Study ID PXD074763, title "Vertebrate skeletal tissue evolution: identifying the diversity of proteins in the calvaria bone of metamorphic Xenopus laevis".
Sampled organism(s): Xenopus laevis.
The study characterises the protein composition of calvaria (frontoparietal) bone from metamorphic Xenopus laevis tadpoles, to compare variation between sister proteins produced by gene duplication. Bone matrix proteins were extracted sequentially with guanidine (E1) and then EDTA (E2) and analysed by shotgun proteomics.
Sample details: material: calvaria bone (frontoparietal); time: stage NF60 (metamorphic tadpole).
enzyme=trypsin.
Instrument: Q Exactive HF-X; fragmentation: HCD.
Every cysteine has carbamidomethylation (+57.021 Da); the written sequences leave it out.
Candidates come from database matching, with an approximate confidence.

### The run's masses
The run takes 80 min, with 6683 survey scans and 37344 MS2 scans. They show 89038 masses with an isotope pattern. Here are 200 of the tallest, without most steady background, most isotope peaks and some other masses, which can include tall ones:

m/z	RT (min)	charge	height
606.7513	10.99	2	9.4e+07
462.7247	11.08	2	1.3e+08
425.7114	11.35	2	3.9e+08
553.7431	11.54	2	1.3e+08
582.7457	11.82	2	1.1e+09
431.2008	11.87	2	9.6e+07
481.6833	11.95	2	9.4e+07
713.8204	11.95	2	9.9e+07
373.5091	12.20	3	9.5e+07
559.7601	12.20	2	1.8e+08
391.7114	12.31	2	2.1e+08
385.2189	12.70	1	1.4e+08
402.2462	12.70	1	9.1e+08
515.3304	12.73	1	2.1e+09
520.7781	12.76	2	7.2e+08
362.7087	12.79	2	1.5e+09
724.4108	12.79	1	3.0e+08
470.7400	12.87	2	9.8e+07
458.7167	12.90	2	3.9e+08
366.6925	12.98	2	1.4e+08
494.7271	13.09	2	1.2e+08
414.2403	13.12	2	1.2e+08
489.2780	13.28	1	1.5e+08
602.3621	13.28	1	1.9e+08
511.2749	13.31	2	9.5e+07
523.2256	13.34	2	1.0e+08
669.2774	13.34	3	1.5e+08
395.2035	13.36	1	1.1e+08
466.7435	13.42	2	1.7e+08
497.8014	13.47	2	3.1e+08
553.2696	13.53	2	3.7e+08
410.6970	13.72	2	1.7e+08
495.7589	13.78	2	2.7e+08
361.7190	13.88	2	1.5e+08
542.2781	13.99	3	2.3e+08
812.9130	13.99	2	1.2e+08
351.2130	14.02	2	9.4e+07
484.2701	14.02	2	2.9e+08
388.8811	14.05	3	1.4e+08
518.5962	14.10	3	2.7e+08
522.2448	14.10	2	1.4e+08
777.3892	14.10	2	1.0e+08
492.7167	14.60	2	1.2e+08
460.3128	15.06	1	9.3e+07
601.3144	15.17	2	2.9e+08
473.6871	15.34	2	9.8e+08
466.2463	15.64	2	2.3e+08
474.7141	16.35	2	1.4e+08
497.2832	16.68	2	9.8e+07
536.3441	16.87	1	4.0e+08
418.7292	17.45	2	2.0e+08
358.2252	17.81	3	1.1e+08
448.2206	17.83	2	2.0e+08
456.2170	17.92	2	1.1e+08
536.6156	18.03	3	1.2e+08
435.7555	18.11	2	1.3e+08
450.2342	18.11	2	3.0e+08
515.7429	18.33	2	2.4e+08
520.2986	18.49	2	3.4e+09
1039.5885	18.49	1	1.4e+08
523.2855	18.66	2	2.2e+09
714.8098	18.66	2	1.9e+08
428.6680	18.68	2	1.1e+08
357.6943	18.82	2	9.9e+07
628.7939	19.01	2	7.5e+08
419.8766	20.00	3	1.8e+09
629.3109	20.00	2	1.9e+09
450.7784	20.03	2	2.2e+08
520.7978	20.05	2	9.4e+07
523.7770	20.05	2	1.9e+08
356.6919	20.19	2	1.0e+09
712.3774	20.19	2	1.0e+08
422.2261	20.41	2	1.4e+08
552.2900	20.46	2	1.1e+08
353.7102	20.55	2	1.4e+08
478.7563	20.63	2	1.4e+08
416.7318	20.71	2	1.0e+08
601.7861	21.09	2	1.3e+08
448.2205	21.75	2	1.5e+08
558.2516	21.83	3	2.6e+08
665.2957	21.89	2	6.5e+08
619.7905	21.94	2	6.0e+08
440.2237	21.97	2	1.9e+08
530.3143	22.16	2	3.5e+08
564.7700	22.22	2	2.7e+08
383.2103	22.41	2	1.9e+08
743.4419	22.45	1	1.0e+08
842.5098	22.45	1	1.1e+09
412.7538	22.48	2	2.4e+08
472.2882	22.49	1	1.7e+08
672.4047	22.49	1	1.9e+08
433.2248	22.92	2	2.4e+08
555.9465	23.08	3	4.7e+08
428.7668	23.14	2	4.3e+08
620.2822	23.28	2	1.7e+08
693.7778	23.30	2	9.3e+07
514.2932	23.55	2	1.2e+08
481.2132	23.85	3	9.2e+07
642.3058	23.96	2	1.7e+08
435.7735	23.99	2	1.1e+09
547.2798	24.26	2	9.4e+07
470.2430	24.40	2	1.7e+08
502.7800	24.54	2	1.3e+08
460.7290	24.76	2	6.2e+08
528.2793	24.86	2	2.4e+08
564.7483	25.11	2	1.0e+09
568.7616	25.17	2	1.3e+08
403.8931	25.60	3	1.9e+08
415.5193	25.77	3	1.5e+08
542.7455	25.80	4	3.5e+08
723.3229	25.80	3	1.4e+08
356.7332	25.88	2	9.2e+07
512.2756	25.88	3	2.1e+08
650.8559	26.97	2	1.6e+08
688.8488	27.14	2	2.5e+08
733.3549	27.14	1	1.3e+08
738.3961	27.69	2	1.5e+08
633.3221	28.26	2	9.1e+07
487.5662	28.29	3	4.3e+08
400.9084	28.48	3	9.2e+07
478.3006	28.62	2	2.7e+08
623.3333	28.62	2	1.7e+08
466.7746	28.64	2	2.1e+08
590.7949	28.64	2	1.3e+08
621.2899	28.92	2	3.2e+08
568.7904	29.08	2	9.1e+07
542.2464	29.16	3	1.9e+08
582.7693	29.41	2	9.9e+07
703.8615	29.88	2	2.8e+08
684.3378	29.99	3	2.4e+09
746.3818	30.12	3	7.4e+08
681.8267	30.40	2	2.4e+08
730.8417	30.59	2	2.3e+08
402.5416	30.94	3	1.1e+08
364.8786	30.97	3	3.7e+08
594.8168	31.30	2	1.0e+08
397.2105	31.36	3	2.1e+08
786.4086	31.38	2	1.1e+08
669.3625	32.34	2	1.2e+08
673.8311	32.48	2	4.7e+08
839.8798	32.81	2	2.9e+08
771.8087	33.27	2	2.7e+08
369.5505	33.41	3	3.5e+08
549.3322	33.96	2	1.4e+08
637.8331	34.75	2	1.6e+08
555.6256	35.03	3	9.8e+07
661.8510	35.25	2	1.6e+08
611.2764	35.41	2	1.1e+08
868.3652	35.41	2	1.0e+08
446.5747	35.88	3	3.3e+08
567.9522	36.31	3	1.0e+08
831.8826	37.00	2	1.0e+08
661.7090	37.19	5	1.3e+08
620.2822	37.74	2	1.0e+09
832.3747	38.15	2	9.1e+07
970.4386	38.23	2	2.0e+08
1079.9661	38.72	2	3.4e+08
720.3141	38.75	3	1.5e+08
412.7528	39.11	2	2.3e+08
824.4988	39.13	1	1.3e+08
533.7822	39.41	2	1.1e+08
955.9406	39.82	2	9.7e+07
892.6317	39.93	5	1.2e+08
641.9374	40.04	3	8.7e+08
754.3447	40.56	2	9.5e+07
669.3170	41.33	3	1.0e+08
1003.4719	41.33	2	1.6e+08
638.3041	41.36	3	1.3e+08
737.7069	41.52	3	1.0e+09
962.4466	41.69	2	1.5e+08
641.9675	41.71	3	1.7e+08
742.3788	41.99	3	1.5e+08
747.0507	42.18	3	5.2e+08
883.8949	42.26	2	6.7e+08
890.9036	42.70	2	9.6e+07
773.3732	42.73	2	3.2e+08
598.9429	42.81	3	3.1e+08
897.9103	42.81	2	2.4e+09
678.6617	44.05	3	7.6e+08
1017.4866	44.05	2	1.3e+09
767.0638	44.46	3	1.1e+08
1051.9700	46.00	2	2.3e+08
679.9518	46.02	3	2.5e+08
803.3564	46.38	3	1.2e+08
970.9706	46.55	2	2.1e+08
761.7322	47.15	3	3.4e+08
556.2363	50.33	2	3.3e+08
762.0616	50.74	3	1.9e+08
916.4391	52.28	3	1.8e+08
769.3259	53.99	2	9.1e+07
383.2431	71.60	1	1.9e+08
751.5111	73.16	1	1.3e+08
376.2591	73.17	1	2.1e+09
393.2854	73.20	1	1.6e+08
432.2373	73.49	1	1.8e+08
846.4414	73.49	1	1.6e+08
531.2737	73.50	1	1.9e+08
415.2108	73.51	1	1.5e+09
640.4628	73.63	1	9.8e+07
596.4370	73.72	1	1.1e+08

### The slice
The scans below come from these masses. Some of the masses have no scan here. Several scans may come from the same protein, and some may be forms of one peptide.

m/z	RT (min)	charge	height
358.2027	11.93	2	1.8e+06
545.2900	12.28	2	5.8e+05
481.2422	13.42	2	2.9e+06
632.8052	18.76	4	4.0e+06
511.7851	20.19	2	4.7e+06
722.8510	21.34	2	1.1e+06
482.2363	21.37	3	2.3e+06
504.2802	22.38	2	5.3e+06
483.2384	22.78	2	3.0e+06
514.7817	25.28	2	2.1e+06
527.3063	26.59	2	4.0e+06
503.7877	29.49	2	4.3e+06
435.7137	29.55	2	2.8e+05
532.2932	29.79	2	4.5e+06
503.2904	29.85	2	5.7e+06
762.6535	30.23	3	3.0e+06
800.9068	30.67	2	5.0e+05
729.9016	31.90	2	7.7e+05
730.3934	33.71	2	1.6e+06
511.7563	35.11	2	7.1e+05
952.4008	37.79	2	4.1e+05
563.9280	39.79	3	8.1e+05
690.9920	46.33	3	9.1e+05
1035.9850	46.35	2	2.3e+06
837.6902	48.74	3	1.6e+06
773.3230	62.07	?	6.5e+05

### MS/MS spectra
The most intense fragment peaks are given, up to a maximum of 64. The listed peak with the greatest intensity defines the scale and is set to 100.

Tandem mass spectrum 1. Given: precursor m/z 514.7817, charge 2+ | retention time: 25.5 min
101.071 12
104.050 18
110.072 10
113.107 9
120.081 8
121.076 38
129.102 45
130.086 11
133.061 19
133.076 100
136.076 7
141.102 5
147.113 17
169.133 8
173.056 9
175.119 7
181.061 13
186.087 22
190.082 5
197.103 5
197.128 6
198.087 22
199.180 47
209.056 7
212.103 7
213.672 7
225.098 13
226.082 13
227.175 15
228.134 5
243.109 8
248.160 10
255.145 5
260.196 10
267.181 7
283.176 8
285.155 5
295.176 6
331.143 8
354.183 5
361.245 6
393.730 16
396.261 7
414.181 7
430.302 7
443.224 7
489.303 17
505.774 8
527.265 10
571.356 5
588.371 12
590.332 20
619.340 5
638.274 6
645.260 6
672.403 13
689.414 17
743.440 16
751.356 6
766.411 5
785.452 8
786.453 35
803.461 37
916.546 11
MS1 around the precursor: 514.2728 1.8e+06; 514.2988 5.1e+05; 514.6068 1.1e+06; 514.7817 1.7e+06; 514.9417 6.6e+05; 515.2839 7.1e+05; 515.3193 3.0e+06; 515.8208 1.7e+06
Peptide call: QNPVCGIIK (0.95)
From: Pentraxin fusion protein isoform X1 (ptx.S, A0A8J1N113)
Explained peaks:
147.113 → y1
260.196 → y2
430.302 → y4
590.332 → y5
786.453 → y7
393.730 → y7^2+
243.109 → b2
129.102 → y1-H2O
130.086 → y1-NH3
225.098 → b2-H2O
226.082 → b2-NH3
638.274 → b6-H2O
751.356 → b7-H2O
101.071 → a1
505.774 → parent-H2O^2+
331.143 → int. CGI
414.181 → int. PVCG
527.265 → int. PVCGI

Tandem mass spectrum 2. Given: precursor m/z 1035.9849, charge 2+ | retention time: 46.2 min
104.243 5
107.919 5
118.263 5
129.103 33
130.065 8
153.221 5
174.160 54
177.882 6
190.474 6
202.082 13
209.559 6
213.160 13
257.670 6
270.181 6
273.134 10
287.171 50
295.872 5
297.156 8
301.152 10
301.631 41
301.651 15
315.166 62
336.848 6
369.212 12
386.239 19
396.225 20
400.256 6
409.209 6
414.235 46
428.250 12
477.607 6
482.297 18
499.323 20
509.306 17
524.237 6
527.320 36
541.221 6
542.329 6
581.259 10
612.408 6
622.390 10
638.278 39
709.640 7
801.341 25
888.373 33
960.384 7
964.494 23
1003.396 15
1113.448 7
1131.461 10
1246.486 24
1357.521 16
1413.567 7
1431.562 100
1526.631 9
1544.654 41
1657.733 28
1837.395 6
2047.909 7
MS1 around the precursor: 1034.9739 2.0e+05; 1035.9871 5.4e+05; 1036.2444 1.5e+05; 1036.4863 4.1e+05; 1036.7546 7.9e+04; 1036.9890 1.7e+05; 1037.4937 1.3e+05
Peptide call: SGGIVLLGQDQDSYGGDFDK (0.99)
From: Pentraxin fusion protein isoform X1 (ptx.S, A0A8J1N113)
Explained peaks:
409.209 → y3
524.237 → y4
581.259 → y5
638.278 → y6
801.341 → y7
888.373 → y8
1003.396 → y9
1131.461 → y10
1246.486 → y11
1431.562 → y13
1544.654 → y14
1657.733 → y15
202.082 → b3
315.166 → b4
414.235 → b5
527.320 → b6
129.103 → y1-H2O
1113.448 → y10-H2O
1357.521 → y12-NH3
1413.567 → y13-H2O
1526.631 → y14-H2O
297.156 → b4-H2O
396.225 → b5-H2O
509.306 → b6-H2O
622.390 → b7-H2O
287.171 → a4
386.239 → a5
499.323 → a6
213.160 → int. IV
270.181 → int. GIV

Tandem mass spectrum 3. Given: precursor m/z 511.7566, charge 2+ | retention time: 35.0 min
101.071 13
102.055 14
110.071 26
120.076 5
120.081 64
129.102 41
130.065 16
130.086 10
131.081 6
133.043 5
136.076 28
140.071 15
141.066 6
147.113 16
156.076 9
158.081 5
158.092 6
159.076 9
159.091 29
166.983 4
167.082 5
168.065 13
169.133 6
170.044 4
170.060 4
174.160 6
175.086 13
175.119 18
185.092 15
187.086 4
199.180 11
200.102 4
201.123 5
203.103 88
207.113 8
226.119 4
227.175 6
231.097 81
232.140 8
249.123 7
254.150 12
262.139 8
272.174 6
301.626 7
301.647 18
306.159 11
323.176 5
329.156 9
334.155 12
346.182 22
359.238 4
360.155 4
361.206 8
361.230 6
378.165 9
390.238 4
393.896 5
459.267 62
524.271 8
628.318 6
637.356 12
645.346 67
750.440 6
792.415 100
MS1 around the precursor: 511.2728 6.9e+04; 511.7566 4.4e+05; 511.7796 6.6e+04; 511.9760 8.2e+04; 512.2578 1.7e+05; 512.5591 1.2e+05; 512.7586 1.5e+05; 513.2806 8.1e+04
Peptide call: TEFWLNGR (0.99)
From: Pentraxin fusion protein isoform X1 (ptx.S, A0A8J1N113)
Explained peaks:
175.119 → y1
232.140 → y2
346.182 → y3
459.267 → y4
645.346 → y5
323.176 → y5^2+
792.415 → y6
231.097 → b2
378.165 → b3
158.092 → y1-NH3
329.156 → y3-NH3
628.318 → y5-NH3
360.155 → b3-H2O
203.103 → a2
306.159 → int. FW-CO
334.155 → int. FW
102.055 → immonium E
120.081 → immonium F
159.091 → immonium W

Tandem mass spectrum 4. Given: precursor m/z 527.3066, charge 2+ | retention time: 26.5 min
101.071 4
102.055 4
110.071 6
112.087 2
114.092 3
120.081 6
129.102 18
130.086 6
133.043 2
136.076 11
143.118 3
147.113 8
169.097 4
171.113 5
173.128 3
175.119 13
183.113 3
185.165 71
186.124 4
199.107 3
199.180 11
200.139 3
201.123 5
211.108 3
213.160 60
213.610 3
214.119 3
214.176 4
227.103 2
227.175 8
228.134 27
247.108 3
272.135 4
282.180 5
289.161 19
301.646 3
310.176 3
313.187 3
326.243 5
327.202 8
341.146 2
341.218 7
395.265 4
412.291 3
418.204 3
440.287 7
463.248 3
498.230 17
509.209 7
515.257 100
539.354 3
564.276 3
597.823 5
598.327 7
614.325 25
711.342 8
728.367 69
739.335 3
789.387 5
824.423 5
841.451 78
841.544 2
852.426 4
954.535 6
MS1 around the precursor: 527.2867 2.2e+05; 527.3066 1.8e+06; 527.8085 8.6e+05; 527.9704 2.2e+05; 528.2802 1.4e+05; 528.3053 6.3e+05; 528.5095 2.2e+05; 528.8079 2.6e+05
Peptide call: VLLNVPENR (0.99)
From: Pentraxin fusion protein isoform X1 (ptx.S, A0A8J1N113)
Explained peaks:
175.119 → y1
289.161 → y2
418.204 → y3
515.257 → y4
614.325 → y5
728.367 → y6
841.451 → y7
954.535 → y8
213.160 → b2
326.243 → b3
440.287 → b4
539.354 → b5
272.135 → y2-NH3
498.230 → y4-NH3
711.342 → y6-NH3
824.423 → y7-NH3
185.165 → a2
412.291 → a4
186.124 → int. NV-CO
199.107 → int. PE-CO
199.180 → int. LL-CO
200.139 → int. LN-CO
214.119 → int. NV
227.103 → int. PE
227.175 → int. LL
228.134 → int. LN
327.202 → int. LNV
341.146 → int. PEN
341.218 → int. LLN
102.055 → immonium E
112.087 → immonium R-NH3

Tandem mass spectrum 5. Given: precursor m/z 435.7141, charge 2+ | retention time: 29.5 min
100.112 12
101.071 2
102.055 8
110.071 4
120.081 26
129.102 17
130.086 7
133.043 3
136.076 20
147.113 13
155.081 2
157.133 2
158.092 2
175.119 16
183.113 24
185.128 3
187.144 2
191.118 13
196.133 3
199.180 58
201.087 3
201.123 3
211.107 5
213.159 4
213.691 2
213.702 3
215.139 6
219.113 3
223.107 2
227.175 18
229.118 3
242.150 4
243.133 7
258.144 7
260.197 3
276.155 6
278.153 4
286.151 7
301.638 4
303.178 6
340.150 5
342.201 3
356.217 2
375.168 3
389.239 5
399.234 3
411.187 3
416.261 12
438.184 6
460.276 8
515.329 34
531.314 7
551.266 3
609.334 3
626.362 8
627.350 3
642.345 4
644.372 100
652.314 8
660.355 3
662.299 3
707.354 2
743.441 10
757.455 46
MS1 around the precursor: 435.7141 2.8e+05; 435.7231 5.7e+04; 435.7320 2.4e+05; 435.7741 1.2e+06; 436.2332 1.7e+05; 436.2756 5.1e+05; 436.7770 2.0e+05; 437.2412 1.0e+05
Peptide call: AFTLCMK (0.80)
From: Pentraxin fusion protein isoform X1 (ptx.S, A0A8J1N113), if the peptide is right
Explained peaks:
147.113 → y1
278.153 → y2
438.184 → y3
551.266 → y4
652.314 → y5
219.113 → b2
129.102 → y1-H2O
130.086 → y1-NH3
191.118 → a2
120.081 → immonium F
133.043 → immonium C(cam)

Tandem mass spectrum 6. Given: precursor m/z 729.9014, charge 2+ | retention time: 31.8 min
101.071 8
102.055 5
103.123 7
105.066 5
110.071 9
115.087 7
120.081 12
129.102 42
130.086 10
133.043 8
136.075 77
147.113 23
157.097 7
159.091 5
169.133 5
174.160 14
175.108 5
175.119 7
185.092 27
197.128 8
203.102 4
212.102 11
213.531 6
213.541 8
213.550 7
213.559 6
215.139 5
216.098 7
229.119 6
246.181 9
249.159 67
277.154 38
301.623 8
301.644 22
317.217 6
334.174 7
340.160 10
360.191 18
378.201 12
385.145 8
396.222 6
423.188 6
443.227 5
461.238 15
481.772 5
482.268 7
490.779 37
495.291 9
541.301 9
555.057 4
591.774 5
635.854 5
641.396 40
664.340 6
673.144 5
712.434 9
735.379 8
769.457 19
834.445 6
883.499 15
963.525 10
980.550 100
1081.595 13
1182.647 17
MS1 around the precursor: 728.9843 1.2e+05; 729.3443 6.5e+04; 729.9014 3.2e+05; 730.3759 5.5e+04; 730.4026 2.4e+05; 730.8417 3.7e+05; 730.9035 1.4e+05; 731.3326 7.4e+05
Peptide call: YLTTPNGAPNLAVK (0.99)
From: Pentraxin fusion protein isoform X1 (ptx.S, A0A8J1N113)
Explained peaks:
147.113 → y1
246.181 → y2
317.217 → y3
641.396 → y6
712.434 → y7
769.457 → y8
883.499 → y9
980.550 → y10
490.779 → y10^2+
1081.595 → y11
541.301 → y11^2+
1182.647 → y12
277.154 → b2
378.201 → b3
129.102 → y1-H2O
130.086 → y1-NH3
963.525 → y10-NH3
482.268 → y10-NH3^2+
360.191 → b3-H2O
461.238 → b4-H2O
249.159 → a2
175.108 → int. TT-CO
185.092 → int. TT-H2O
197.128 → int. LT-H2O
203.102 → int. TT
212.102 → int. PN
215.139 → int. LT
340.160 → int. PNGA
396.222 → int. APNL
495.291 → int. PNLAV
136.075 → immonium Y

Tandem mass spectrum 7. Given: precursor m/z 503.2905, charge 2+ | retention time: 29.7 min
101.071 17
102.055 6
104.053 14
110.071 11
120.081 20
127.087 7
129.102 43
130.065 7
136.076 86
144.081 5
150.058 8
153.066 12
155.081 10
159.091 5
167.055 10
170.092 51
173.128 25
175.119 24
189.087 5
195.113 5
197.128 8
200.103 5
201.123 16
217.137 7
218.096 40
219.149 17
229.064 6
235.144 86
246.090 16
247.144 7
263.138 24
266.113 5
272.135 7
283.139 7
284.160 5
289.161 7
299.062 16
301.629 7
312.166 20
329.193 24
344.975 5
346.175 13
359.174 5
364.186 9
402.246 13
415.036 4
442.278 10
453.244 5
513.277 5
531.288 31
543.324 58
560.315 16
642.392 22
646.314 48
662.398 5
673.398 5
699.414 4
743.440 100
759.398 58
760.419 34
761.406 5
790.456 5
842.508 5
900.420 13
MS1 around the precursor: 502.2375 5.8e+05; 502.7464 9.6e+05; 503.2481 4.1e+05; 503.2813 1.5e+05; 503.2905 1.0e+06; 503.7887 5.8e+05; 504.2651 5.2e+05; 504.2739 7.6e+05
Peptide call: YVTVTIPGR (0.99)
From: Pentraxin fusion protein isoform X1 (ptx.S, A0A8J1N113)
Explained peaks:
175.119 → y1
329.193 → y3
442.278 → y4
543.324 → y5
642.392 → y6
743.440 → y7
842.508 → y8
263.138 → b2
364.186 → b3
312.166 → y3-NH3
346.175 → b3-H2O
235.144 → a2
127.087 → int. PG-CO
155.081 → int. PG
173.128 → int. VT-CO
201.123 → int. VT
136.076 → immonium Y

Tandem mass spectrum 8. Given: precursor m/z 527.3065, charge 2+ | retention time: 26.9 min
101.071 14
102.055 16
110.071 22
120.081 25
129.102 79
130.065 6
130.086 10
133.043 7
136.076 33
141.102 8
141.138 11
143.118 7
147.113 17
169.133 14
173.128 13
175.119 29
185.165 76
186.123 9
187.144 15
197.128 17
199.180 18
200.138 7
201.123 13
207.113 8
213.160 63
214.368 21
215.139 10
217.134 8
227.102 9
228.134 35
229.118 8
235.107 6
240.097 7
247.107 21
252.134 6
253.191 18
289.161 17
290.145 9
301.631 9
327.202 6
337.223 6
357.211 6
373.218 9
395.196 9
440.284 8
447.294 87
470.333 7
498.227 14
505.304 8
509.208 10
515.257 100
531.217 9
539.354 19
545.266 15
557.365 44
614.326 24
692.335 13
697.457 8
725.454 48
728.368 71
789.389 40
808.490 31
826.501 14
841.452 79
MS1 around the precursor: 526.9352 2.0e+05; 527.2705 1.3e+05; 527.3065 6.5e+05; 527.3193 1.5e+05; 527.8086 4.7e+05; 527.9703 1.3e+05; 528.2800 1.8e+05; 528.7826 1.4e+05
Same precursor as scan 4 and at about the same time. The peaks in common include scan 4's b4, b5, y1, y2, y4, y5, y6 and y7.
Peptide call: VLLNVPENR (0.99)
From: Pentraxin fusion protein isoform X1 (ptx.S, A0A8J1N113)
Explained peaks:
175.119 → y1
289.161 → y2
515.257 → y4
614.326 → y5
728.368 → y6
841.452 → y7
213.160 → b2
440.284 → b4
539.354 → b5
498.227 → y4-NH3
185.165 → a2
327.202 → int. LNV
102.055 → immonium E
Likely interfering peptide: QYEQLKPFGDTPR [z=3] - y3 373.218, y5 545.266, y6 692.335, y7 789.389

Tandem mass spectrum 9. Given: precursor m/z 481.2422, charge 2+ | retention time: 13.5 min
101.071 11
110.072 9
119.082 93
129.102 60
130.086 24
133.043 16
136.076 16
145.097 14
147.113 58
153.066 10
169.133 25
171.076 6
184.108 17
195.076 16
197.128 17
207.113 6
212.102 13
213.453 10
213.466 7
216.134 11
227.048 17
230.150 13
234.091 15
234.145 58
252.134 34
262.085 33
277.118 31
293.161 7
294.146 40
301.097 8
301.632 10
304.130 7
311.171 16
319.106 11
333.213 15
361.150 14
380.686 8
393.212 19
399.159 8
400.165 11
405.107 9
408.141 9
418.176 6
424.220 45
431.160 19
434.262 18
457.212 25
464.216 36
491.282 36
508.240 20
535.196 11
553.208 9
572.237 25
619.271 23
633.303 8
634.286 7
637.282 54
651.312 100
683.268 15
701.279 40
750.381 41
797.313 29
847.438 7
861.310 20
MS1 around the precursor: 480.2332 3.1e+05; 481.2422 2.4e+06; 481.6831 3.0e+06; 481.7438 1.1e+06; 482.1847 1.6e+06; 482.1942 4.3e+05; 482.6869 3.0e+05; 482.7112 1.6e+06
Peptide call: NPVCGTVSK (0.99)
From: Pentraxin fusion protein isoform X1 (ptx.S, A0A8J1N113)
Explained peaks:
147.113 → y1
234.145 → y2
333.213 → y3
434.262 → y4
491.282 → y5
651.312 → y6
750.381 → y7
847.438 → y8
424.220 → y8^2+
212.102 → b2
311.171 → b3
129.102 → y1-H2O
130.086 → y1-NH3
216.134 → y2-H2O
633.303 → y6-H2O
634.286 → y6-NH3
195.076 → b2-NH3
293.161 → b3-H2O
294.146 → b3-NH3
184.108 → a2
301.097 → int. CGT-H2O
319.106 → int. CGT
418.176 → int. VCGT
133.043 → immonium C(cam)
Likely interfering peptide: TCEDYM(+15.99)K [z=2] - b2 262.085, y3 457.212, y4 572.237, y5 701.279, y6 861.310

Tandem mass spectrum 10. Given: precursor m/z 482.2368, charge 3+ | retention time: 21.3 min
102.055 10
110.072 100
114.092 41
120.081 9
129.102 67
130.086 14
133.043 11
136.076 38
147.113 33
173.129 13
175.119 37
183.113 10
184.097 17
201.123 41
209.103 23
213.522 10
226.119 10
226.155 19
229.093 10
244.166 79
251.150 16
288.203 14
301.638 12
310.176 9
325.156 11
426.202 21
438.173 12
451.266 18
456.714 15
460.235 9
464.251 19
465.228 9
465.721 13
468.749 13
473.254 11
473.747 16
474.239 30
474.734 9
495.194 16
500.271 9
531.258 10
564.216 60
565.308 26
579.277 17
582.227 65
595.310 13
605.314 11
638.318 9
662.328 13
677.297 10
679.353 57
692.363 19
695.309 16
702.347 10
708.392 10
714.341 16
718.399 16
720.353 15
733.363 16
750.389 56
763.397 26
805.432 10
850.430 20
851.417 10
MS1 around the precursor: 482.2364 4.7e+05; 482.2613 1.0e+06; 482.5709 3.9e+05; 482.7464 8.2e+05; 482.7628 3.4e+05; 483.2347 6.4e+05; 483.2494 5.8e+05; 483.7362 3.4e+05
Peptide call: HANDGSLANNYLR (0.99)
From: Pentraxin fusion protein isoform X1 (ptx.S, A0A8J1N113)
Explained peaks:
175.119 → y1
288.203 → y2
451.266 → y3
565.308 → y4
679.353 → y5
750.389 → y6
209.103 → b2
438.173 → b4
495.194 → b5
582.227 → b6
695.309 → b7
662.328 → y5-NH3
733.363 → y6-NH3
564.216 → b6-H2O
677.297 → b7-H2O
173.129 → int. SL-CO
183.113 → int. SL-H2O
201.123 → int. SL
229.093 → int. NN
110.072 → immonium H
136.076 → immonium Y

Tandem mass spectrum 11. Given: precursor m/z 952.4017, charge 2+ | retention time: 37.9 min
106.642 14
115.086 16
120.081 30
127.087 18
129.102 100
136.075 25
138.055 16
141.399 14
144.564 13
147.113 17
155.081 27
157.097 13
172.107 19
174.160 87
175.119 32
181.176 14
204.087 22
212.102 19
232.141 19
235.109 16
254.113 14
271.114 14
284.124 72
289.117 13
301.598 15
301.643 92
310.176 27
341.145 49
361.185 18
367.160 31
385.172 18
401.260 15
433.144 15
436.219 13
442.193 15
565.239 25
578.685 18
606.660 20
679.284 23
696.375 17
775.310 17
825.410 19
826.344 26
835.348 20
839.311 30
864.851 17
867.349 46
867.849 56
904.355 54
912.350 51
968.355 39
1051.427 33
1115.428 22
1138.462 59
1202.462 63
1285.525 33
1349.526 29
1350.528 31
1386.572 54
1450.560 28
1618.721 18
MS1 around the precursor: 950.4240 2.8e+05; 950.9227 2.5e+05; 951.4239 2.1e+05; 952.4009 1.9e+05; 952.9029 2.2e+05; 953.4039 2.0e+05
Peptide call: IGPGETFSFECNGM(+15.99)EGR (0.99)
From: Pentraxin fusion protein isoform X1 (ptx.S, A0A8J1N113)
Explained peaks:
175.119 → y1
232.141 → y2
361.185 → y3
565.239 → y5
679.284 → y6
839.311 → y7
968.355 → y8
1115.428 → y9
1202.462 → y10
1349.526 → y11
1450.560 → y12
867.349 → y15^2+
904.355 → y8-CH4SO
1051.427 → y9-CH4SO
1138.462 → y10-CH4SO
1285.525 → y11-CH4SO
1386.572 → y12-CH4SO
835.348 → y15-CH4SO^2+
436.219 → b5-H2O
212.102 → int. GPG
284.124 → int. PGE
341.145 → int. GPGE
385.172 → int. PGET
120.081 → immonium F
867.849 → y15^2+ isotope
1350.528 → y11 isotope

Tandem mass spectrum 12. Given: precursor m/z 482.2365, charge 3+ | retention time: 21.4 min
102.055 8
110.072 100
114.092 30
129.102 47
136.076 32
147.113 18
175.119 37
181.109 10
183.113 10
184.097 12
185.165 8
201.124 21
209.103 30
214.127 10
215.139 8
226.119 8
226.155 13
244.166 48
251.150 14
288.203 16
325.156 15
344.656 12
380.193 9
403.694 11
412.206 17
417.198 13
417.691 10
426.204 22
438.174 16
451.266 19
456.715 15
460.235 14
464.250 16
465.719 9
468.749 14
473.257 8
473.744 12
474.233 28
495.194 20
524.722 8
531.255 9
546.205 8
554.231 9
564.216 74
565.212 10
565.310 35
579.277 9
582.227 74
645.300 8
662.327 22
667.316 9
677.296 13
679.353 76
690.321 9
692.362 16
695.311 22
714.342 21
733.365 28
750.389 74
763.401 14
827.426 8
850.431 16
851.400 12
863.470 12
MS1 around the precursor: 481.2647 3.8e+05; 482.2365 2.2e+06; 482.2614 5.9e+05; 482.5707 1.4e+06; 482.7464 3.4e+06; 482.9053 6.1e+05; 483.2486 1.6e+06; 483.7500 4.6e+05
Same precursor as scan 10 and at about the same time. Shared peaks include scan 10's b6, b7, y1, y2, y3, y4, y5 and y6.
Peptide call: HANDGSLANNYLR (0.99)
From: Pentraxin fusion protein isoform X1 (ptx.S, A0A8J1N113)
Explained peaks:
175.119 → y1
288.203 → y2
451.266 → y3
565.310 → y4
679.353 → y5
750.389 → y6
863.470 → y7
209.103 → b2
438.174 → b4
495.194 → b5
582.227 → b6
695.311 → b7
662.327 → y5-NH3
733.365 → y6-NH3
564.216 → b6-H2O
677.296 → b7-H2O
181.109 → a2
554.231 → a6
667.316 → a7
183.113 → int. SL-H2O
201.124 → int. SL
110.072 → immonium H
136.076 → immonium Y

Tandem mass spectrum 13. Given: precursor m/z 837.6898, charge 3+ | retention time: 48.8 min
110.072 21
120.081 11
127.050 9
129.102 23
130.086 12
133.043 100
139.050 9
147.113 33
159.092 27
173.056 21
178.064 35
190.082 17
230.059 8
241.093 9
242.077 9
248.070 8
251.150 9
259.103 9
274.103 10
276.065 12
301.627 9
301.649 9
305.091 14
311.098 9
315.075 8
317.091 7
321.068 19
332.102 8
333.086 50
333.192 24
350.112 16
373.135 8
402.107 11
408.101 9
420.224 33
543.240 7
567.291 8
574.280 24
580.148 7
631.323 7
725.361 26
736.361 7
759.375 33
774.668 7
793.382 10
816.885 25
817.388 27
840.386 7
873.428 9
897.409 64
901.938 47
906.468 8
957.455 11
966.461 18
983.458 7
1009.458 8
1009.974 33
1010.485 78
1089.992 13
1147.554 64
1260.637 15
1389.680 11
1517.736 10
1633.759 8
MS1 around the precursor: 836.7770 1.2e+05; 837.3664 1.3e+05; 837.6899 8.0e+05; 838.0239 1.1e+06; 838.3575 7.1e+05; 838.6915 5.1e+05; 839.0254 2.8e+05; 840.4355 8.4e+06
Peptide call: GDCCSEGLDGAEIHLGDSAFSWK (0.99)
From: Pentraxin fusion protein isoform X1 (ptx.S, A0A8J1N113)
Explained peaks:
147.113 → y1
333.192 → y2
420.224 → y3
567.291 → y4
725.361 → y6
840.386 → y7
897.409 → y8
1010.485 → y9
1147.554 → y10
574.280 → y10^2+
1260.637 → y11
1389.680 → y12
1517.736 → y14
759.375 → y14^2+
816.885 → y15^2+
873.428 → y16^2+
901.938 → y17^2+
966.461 → y18^2+
1009.974 → y19^2+
1089.992 → y20^2+
173.056 → b2
333.086 → b3
580.148 → b5
129.102 → y1-H2O
130.086 → y1-NH3
957.455 → y18-H2O^2+
315.075 → b3-H2O
305.091 → a3
230.059 → int. CS-H2O
248.070 → int. CS
251.150 → int. IH
274.103 → int. SEG
276.065 → int. DC
321.068 → int. CC
373.135 → int. DGAE
408.101 → int. CCS
110.072 → immonium H
120.081 → immonium F
133.043 → immonium C(cam)
159.092 → immonium W
817.388 → y15^2+ isotope

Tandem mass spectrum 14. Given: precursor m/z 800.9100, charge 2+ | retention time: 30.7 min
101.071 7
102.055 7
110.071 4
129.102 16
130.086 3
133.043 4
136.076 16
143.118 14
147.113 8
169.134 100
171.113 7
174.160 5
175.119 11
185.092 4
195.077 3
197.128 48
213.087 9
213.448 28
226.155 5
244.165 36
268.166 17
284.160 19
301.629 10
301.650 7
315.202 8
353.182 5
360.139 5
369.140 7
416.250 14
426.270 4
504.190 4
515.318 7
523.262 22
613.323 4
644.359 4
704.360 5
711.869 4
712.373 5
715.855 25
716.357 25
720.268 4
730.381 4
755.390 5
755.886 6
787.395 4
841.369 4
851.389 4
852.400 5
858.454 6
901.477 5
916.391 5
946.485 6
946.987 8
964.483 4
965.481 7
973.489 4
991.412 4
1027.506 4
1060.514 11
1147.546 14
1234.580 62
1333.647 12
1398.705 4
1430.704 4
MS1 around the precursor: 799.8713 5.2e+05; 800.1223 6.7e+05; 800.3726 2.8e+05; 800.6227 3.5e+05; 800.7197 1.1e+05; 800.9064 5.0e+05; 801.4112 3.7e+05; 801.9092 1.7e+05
Peptide call: GLPVSSSDDVEVTAPK (0.99)
From: Pentraxin fusion protein isoform X1 (ptx.S, A0A8J1N113)
Explained peaks:
147.113 → y1
244.165 → y2
315.202 → y3
416.250 → y4
515.318 → y5
644.359 → y6
858.454 → y8
973.489 → y9
1060.514 → y10
1147.546 → y11
1234.580 → y12
1333.647 → y13
1430.704 → y14
715.855 → y14^2+
171.113 → b2
268.166 → b3
129.102 → y1-H2O
130.086 → y1-NH3
226.155 → y2-H2O
143.118 → a2
284.160 → int. PVS
102.055 → immonium E
716.357 → y14^2+ isotope

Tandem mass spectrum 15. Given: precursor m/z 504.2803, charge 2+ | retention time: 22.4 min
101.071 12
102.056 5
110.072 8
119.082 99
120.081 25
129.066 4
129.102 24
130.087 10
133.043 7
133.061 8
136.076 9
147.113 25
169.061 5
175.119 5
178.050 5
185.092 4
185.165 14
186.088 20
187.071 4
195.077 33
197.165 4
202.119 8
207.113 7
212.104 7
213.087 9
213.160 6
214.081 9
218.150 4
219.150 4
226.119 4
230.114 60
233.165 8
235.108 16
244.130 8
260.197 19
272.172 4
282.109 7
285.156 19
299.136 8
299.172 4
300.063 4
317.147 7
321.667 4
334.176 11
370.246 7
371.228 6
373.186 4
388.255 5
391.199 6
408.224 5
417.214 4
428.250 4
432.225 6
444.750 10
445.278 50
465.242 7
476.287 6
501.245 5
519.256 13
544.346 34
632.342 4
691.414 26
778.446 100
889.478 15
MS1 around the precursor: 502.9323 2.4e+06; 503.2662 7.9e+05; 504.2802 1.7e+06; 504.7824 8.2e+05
Peptide call: TQSFVGQIK (0.99)
From: Pentraxin fusion protein isoform X1 (ptx.S, A0A8J1N113)
Explained peaks:
147.113 → y1
260.197 → y2
388.255 → y3
445.278 → y4
544.346 → y5
691.414 → y6
778.446 → y7
230.114 → b2
317.147 → b3
129.102 → y1-H2O
130.087 → y1-NH3
370.246 → y3-H2O
371.228 → y3-NH3
428.250 → y4-NH3
889.478 → y8-NH3
444.750 → y8-H2O^2+
212.104 → b2-H2O
213.087 → b2-NH3
299.136 → b3-H2O
202.119 → a2
186.088 → int. GQ
207.113 → int. SF-CO
235.108 → int. SF
285.156 → int. VGQ
299.172 → int. GQI
334.176 → int. SFV
391.199 → int. SFVG
432.225 → int. FVGQ
101.071 → immonium Q
120.081 → immonium F

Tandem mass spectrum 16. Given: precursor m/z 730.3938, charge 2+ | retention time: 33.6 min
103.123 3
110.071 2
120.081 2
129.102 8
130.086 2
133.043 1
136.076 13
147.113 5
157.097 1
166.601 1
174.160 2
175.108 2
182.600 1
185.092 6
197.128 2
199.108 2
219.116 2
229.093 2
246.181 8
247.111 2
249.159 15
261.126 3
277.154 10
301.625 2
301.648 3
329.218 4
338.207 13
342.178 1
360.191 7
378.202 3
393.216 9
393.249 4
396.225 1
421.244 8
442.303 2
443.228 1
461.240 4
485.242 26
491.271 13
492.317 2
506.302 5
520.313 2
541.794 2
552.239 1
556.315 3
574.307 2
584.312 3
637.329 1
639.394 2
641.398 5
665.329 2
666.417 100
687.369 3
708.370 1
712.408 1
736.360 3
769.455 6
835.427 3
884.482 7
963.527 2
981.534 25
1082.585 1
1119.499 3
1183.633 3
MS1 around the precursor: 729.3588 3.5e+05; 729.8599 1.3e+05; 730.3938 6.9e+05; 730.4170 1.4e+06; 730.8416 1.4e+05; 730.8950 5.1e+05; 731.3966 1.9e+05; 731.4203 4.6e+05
Relative to scan 6, this peptide measures about 0.98 Da heavier. Recurring here: scan 6's b2, b3, y1, y2, y6 and y8. Shifted by that mass, divided by the ion's charge: that scan's y9 to 884.482, y10 to 981.534, y10^2+ to 491.271, y11 to 1082.585, y11^2+ to 541.794.
Peptide call: YLTTPN(+0.98)GAPNLAVK (0.99)
From: Pentraxin fusion protein isoform X1 (ptx.S, A0A8J1N113)
Explained peaks:
147.113 → y1
246.181 → y2
641.398 → y6
769.455 → y8
884.482 → y9
981.534 → y10
491.271 → y10^2+
1082.585 → y11
541.794 → y11^2+
1183.633 → y12
277.154 → b2
378.202 → b3
129.102 → y1-H2O
130.086 → y1-NH3
360.191 → b3-H2O
461.240 → b4-H2O
249.159 → a2
396.225 → int. APNL
552.239 → int. PN(+0.98)GAPN
136.076 → immonium Y

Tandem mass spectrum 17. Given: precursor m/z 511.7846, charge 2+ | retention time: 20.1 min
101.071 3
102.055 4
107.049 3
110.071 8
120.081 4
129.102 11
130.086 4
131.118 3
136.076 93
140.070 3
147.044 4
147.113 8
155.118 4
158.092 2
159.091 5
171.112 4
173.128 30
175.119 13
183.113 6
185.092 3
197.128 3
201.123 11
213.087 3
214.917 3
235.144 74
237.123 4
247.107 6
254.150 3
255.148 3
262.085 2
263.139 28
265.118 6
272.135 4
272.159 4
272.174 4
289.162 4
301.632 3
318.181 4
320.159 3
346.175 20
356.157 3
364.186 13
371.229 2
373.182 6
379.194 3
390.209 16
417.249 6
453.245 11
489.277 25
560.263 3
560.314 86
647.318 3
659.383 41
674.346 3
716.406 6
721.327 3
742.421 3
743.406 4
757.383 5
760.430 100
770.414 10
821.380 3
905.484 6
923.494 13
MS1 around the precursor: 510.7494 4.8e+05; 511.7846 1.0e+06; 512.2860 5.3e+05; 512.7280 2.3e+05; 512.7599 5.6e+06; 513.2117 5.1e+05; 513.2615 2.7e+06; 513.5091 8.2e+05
Peptide call: VYTVAVTNR (0.99)
From: Pentraxin fusion protein isoform X1 (ptx.S, A0A8J1N113)
Explained peaks:
175.119 → y1
289.162 → y2
390.209 → y3
489.277 → y4
560.314 → y5
659.383 → y6
760.430 → y7
923.494 → y8
263.139 → b2
364.186 → b3
158.092 → y1-NH3
272.135 → y2-NH3
373.182 → y3-NH3
742.421 → y7-H2O
743.406 → y7-NH3
905.484 → y8-H2O
453.245 → y8-H2O^2+
346.175 → b3-H2O
235.144 → a2
171.112 → int. VA
173.128 → int. TV-CO
183.113 → int. TV-H2O
201.123 → int. TV
237.123 → int. YT-CO
247.107 → int. YT-H2O
254.150 → int. TVA-H2O
265.118 → int. YT
272.159 → int. TVA
371.229 → int. TVAV
136.076 → immonium Y

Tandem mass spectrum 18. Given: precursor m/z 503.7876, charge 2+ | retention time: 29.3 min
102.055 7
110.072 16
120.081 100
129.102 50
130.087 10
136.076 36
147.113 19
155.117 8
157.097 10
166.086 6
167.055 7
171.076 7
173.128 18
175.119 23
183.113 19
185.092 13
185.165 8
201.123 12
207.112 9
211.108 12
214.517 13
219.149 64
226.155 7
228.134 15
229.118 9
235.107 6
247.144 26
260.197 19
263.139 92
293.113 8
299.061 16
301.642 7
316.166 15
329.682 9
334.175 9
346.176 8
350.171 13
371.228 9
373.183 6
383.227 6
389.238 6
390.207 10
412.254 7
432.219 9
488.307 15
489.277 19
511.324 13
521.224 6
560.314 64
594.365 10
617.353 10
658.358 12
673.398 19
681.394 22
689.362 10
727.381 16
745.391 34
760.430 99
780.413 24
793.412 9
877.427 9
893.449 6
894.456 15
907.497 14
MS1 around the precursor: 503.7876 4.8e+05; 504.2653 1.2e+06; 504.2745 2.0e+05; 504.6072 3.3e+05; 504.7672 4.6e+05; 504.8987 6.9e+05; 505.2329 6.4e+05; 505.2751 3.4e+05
Peptide call: VFSIAVTNR (0.99)
From: Pentraxin fusion protein isoform X1 (ptx.S, A0A8J1N113)
Explained peaks:
175.119 → y1
390.207 → y3
489.277 → y4
560.314 → y5
673.398 → y6
760.430 → y7
907.497 → y8
247.144 → b2
334.175 → b3
373.183 → y3-NH3
316.166 → b3-H2O
219.149 → a2
371.228 → int. SIAV
120.081 → immonium F

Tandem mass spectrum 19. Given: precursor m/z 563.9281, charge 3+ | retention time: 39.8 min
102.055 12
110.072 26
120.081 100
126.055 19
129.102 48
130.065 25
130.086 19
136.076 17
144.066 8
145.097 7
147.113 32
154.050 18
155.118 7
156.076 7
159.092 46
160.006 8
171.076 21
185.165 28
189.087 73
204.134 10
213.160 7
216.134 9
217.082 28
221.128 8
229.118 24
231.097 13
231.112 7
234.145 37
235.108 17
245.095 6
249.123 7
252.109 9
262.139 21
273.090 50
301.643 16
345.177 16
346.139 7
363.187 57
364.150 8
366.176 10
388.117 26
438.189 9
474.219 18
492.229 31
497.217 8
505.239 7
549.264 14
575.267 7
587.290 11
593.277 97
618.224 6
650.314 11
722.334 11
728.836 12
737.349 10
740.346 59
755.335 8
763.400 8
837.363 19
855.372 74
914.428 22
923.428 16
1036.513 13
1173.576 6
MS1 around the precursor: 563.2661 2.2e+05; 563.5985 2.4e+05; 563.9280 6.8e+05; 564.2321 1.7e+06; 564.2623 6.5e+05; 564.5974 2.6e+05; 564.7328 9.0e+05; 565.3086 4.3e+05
Peptide call: SEWNHLCLTWESK (0.99)
From: Pentraxin fusion protein isoform X1 (ptx.S, A0A8J1N113)
Explained peaks:
147.113 → y1
234.145 → y2
363.187 → y3
549.264 → y4
650.314 → y5
763.400 → y6
923.428 → y7
1036.513 → y8
1173.576 → y9
587.290 → y9^2+
737.349 → y11^2+
217.082 → b2
129.102 → y1-H2O
130.086 → y1-NH3
216.134 → y2-H2O
345.177 → y3-H2O
728.836 → y11-NH3^2+
189.087 → a2
438.189 → int. WNH
102.055 → immonium E
110.072 → immonium H
159.092 → immonium W
Likely interfering peptide: CLDFTETDK [z=2] - y2 262.139, y4 492.229, y5 593.277, y6 740.346, y7 855.372

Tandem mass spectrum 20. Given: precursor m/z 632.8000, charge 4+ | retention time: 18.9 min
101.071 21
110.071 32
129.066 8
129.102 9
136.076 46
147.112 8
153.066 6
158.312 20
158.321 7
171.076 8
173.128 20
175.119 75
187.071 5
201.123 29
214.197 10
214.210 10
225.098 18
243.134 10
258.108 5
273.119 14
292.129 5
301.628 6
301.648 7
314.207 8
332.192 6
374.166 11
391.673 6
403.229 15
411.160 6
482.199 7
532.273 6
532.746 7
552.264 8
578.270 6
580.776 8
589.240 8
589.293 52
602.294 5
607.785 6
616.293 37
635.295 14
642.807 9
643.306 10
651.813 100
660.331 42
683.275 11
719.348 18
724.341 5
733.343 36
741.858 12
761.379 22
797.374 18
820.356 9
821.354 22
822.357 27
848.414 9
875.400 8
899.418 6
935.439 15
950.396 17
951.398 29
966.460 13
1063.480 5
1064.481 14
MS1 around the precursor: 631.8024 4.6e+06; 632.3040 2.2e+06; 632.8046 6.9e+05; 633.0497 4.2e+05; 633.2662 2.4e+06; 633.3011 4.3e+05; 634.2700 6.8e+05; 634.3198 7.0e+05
Peptide call: HSDAASNVALHGAAYQSSTAGEANAK (0.99)
From: Pentraxin fusion protein isoform X1 (ptx.S, A0A8J1N113)
Explained peaks:
147.112 → y1
332.192 → y3
403.229 → y4
532.273 → y5
589.293 → y6
660.331 → y7
761.379 → y8
848.414 → y9
935.439 → y10
225.098 → b2
411.160 → b4
482.199 → b5
683.275 → b7
391.673 → b8^2+
966.460 → b10
552.264 → b11^2+
580.776 → b12^2+
616.293 → b13^2+
651.813 → b14^2+
733.343 → b15^2+
797.374 → b16^2+
129.102 → y1-H2O
201.123 → y2-NH3
643.306 → y7-NH3
607.785 → b13-NH3^2+
642.807 → b14-H2O^2+
724.341 → b15-H2O^2+
875.400 → b18-H2O^2+
129.066 → int. GA
187.071 → int. DA
258.108 → int. DAA
273.119 → int. ASN
292.129 → int. YQ
101.071 → immonium Q
110.071 → immonium H
136.076 → immonium Y

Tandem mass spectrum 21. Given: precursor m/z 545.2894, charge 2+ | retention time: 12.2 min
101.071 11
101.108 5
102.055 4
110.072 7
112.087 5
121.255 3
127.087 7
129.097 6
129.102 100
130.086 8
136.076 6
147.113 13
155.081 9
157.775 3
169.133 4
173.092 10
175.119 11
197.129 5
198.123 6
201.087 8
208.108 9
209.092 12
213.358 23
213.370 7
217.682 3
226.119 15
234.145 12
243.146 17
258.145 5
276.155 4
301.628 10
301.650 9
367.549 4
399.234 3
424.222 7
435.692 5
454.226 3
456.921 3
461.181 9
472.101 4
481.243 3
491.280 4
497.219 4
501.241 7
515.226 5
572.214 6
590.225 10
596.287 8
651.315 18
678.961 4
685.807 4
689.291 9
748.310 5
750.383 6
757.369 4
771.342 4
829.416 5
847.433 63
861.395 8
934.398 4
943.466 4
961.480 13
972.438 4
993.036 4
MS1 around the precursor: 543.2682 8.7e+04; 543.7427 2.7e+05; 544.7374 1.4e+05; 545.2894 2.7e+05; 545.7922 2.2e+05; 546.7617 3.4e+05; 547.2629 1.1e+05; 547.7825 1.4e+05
Against scan 9, this peptide measures about 128.09 Da heavier. The peaks in common include scan 9's y1, y2, y5, y6, y7, y8 and y8^2+.
Peptide call: KNPVCGTVSK (0.99)
From: Pentraxin fusion protein isoform X1 (ptx.S, A0A8J1N113)
Explained peaks:
147.113 → y1
234.145 → y2
491.280 → y5
651.315 → y6
750.383 → y7
847.433 → y8
424.222 → y8^2+
961.480 → y9
481.243 → y9^2+
243.146 → b2
757.369 → b7
943.466 → b9
129.102 → y1-H2O
130.086 → y1-NH3
829.416 → y8-H2O
226.119 → b2-NH3
101.108 → a1
258.145 → int. GTV
515.226 → int. PVCGT

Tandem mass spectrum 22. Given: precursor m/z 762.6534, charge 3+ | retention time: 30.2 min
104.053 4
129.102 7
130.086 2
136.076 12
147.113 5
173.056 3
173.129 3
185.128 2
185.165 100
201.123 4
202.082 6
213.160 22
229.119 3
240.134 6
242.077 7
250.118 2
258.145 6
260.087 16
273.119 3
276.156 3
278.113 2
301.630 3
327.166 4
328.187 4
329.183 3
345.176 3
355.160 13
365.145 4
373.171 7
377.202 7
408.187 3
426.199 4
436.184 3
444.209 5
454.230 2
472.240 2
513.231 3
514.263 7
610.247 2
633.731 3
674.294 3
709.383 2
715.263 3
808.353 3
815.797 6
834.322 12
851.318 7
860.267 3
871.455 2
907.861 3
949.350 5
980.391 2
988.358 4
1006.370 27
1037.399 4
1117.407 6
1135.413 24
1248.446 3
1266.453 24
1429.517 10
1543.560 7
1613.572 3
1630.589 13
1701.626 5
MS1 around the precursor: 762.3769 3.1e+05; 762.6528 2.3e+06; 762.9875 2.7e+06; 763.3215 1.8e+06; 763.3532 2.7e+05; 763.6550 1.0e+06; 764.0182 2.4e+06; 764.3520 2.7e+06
Peptide call: VIDGSLASNYMEGDCCHTEK (0.99)
From: Pentraxin fusion protein isoform X1 (ptx.S, A0A8J1N113)
Explained peaks:
147.113 → y1
276.156 → y2
377.202 → y3
514.263 → y4
674.294 → y5
834.322 → y6
949.350 → y7
1006.370 → y8
1135.413 → y9
1266.453 → y10
633.731 → y10^2+
1429.517 → y11
715.263 → y11^2+
1543.560 → y12
1630.589 → y13
815.797 → y13^2+
1701.626 → y14
851.318 → y14^2+
907.861 → y15^2+
1037.399 → y18^2+
213.160 → b2
328.187 → b3
472.240 → b5
129.102 → y1-H2O
130.086 → y1-NH3
258.145 → y2-H2O
988.358 → y8-H2O
1117.407 → y9-H2O
1248.446 → y10-H2O
1613.572 → y13-NH3
454.230 → b5-H2O
185.165 → a2
173.056 → int. DG
173.129 → int. SL-CO
185.128 → int. LA
201.123 → int. SL
202.082 → int. SN
229.119 → int. ID
242.077 → int. DGS-H2O
250.118 → int. NY-CO
260.087 → int. DGS
273.119 → int. ASN
278.113 → int. NY
329.183 → int. GSLA
365.145 → int. SNY
373.171 → int. IDGS
436.184 → int. ASNY
104.053 → immonium M
136.076 → immonium Y

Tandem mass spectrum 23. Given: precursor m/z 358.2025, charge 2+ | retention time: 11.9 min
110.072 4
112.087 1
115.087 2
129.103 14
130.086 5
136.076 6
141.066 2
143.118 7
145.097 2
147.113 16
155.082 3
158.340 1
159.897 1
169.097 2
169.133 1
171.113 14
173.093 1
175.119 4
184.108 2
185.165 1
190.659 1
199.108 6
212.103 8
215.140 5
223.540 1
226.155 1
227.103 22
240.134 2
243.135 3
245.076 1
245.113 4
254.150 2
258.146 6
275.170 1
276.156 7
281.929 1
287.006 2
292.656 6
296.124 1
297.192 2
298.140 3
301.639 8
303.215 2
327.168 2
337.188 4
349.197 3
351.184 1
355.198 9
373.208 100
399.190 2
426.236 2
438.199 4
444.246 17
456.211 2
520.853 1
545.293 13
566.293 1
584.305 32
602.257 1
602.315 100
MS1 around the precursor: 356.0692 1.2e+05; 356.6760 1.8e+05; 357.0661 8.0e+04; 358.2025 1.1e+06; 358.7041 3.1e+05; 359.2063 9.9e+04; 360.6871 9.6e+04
Peptide call: IGTAPEK (0.98)
From: Pentraxin fusion protein isoform X1 (ptx.S, A0A8J1N113)
Explained peaks:
147.113 → y1
276.156 → y2
373.208 → y3
444.246 → y4
545.293 → y5
602.315 → y6
171.113 → b2
129.103 → y1-H2O
130.086 → y1-NH3
258.146 → y2-H2O
355.198 → y3-H2O
426.236 → y4-H2O
584.305 → y6-H2O
292.656 → y6-H2O^2+
254.150 → b3-H2O
143.118 → a2
349.197 → parent-H2O^2+
145.097 → int. TA-CO
155.082 → int. TA-H2O
169.097 → int. AP
173.093 → int. TA
199.108 → int. PE-CO
227.103 → int. PE
298.140 → int. APE
327.168 → int. GTAP
399.190 → int. TAPE

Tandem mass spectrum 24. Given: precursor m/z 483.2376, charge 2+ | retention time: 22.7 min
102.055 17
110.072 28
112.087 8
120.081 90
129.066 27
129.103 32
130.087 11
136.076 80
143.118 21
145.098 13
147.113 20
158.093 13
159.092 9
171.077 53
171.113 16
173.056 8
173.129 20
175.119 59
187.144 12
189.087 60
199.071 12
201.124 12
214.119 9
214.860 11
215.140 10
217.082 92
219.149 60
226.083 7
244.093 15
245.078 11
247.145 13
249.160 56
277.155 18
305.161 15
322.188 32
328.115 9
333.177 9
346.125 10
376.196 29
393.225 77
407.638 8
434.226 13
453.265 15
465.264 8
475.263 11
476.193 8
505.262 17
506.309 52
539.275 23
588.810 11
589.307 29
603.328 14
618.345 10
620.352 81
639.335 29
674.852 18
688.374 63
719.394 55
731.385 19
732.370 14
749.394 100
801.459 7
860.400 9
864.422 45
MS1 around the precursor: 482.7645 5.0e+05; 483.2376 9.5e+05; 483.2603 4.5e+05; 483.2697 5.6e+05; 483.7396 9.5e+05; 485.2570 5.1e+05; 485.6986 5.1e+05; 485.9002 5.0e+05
Peptide call: TDENLAFR (0.99)
From: Pentraxin fusion protein isoform X1 (ptx.S, A0A8J1N113)
Explained peaks:
175.119 → y1
322.188 → y2
393.225 → y3
506.309 → y4
620.352 → y5
749.394 → y6
864.422 → y7
217.082 → b2
346.125 → b3
158.093 → y1-NH3
305.161 → y2-NH3
376.196 → y3-NH3
603.328 → y5-NH3
731.385 → y6-H2O
732.370 → y6-NH3
199.071 → b2-H2O
328.115 → b3-H2O
189.087 → a2
226.083 → int. EN-H2O
244.093 → int. EN
245.078 → int. DE
102.055 → immonium E
112.087 → immonium R-NH3
120.081 → immonium F

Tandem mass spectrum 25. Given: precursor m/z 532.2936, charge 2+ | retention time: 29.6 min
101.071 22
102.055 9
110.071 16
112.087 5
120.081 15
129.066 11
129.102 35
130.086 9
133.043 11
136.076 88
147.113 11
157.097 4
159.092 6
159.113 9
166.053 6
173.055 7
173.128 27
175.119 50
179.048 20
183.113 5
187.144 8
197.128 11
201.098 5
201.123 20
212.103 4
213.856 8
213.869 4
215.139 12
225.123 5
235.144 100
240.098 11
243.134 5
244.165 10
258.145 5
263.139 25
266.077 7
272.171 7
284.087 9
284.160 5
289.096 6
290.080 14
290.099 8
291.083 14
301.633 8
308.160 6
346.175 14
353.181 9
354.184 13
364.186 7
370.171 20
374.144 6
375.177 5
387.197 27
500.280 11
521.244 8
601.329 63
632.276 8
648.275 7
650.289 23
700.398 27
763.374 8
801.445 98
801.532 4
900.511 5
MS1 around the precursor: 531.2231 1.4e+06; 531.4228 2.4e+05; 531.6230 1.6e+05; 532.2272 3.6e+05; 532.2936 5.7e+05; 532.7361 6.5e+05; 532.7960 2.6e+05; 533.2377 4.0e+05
Peptide call: YVTVTIPDR (0.99)
From: Pentraxin fusion protein isoform X1 (ptx.S, A0A8J1N113)
Explained peaks:
175.119 → y1
387.197 → y3
500.280 → y4
601.329 → y5
700.398 → y6
801.445 → y7
900.511 → y8
263.139 → b2
364.186 → b3
370.171 → y3-NH3
346.175 → b3-H2O
235.144 → a2
173.128 → int. VT-CO
183.113 → int. VT-H2O
187.144 → int. TI-CO
197.128 → int. TI-H2O
201.123 → int. VT
215.139 → int. TI
112.087 → immonium R-NH3
136.076 → immonium Y

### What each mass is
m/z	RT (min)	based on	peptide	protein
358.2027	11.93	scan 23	IGTAPEK	ptx.S
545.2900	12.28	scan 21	KNPVCGTVSK	ptx.S
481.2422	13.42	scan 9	NPVCGTVSK	ptx.S
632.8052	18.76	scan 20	HSDAASNVALHGAAYQSSTAGEANAK	ptx.S
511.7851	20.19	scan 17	VYTVAVTNR	ptx.S
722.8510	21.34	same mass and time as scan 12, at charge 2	HANDGSLANNYLR	ptx.S
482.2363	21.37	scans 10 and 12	HANDGSLANNYLR	ptx.S
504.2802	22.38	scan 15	TQSFVGQIK	ptx.S
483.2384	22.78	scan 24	TDENLAFR	ptx.S
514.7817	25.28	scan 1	QNPVCGIIK	ptx.S
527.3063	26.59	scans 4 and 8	VLLNVPENR	ptx.S
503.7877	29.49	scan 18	VFSIAVTNR	ptx.S
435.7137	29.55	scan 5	AFTLCMK (uncertain)	ptx.S, if the peptide is right
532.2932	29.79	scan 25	YVTVTIPDR	ptx.S
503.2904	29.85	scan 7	YVTVTIPGR	ptx.S
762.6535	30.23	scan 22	VIDGSLASNYMEGDCCHTEK	ptx.S
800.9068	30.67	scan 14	GLPVSSSDDVEVTAPK	ptx.S
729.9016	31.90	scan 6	YLTTPNGAPNLAVK	ptx.S
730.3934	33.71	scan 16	YLTTPN(+0.98)GAPNLAVK	ptx.S
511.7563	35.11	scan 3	TEFWLNGR	ptx.S
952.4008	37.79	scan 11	IGPGETFSFECNGM(+15.99)EGR	ptx.S
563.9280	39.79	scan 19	SEWNHLCLTWESK	ptx.S
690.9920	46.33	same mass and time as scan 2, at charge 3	SGGIVLLGQDQDSYGGDFDK	ptx.S
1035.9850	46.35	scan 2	SGGIVLLGQDQDSYGGDFDK	ptx.S
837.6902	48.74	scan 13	GDCCSEGLDGAEIHLGDSAFSWK	ptx.S
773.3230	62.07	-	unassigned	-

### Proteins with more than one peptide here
- Scans 1, 2, 3, 4, 6, 7, 8, 9, 10, 11, 12, 13, 14, 15, 16, 17, 18, 19, 20, 21, 22, 23, 24 and 25: 21 peptides of Pentraxin fusion protein isoform X1 (ptx.S, A0A8J1N113). These scans cover residues 90-102, 208-237, 290-298, 323-331, 422-429, 505-511, 541-549, 596-621, 658-716, 785-804, 880-888, 978-986, 1029-1041, 1045-1052 and 1067-1095 of its 1140 residues. Scan 5 may belong here too.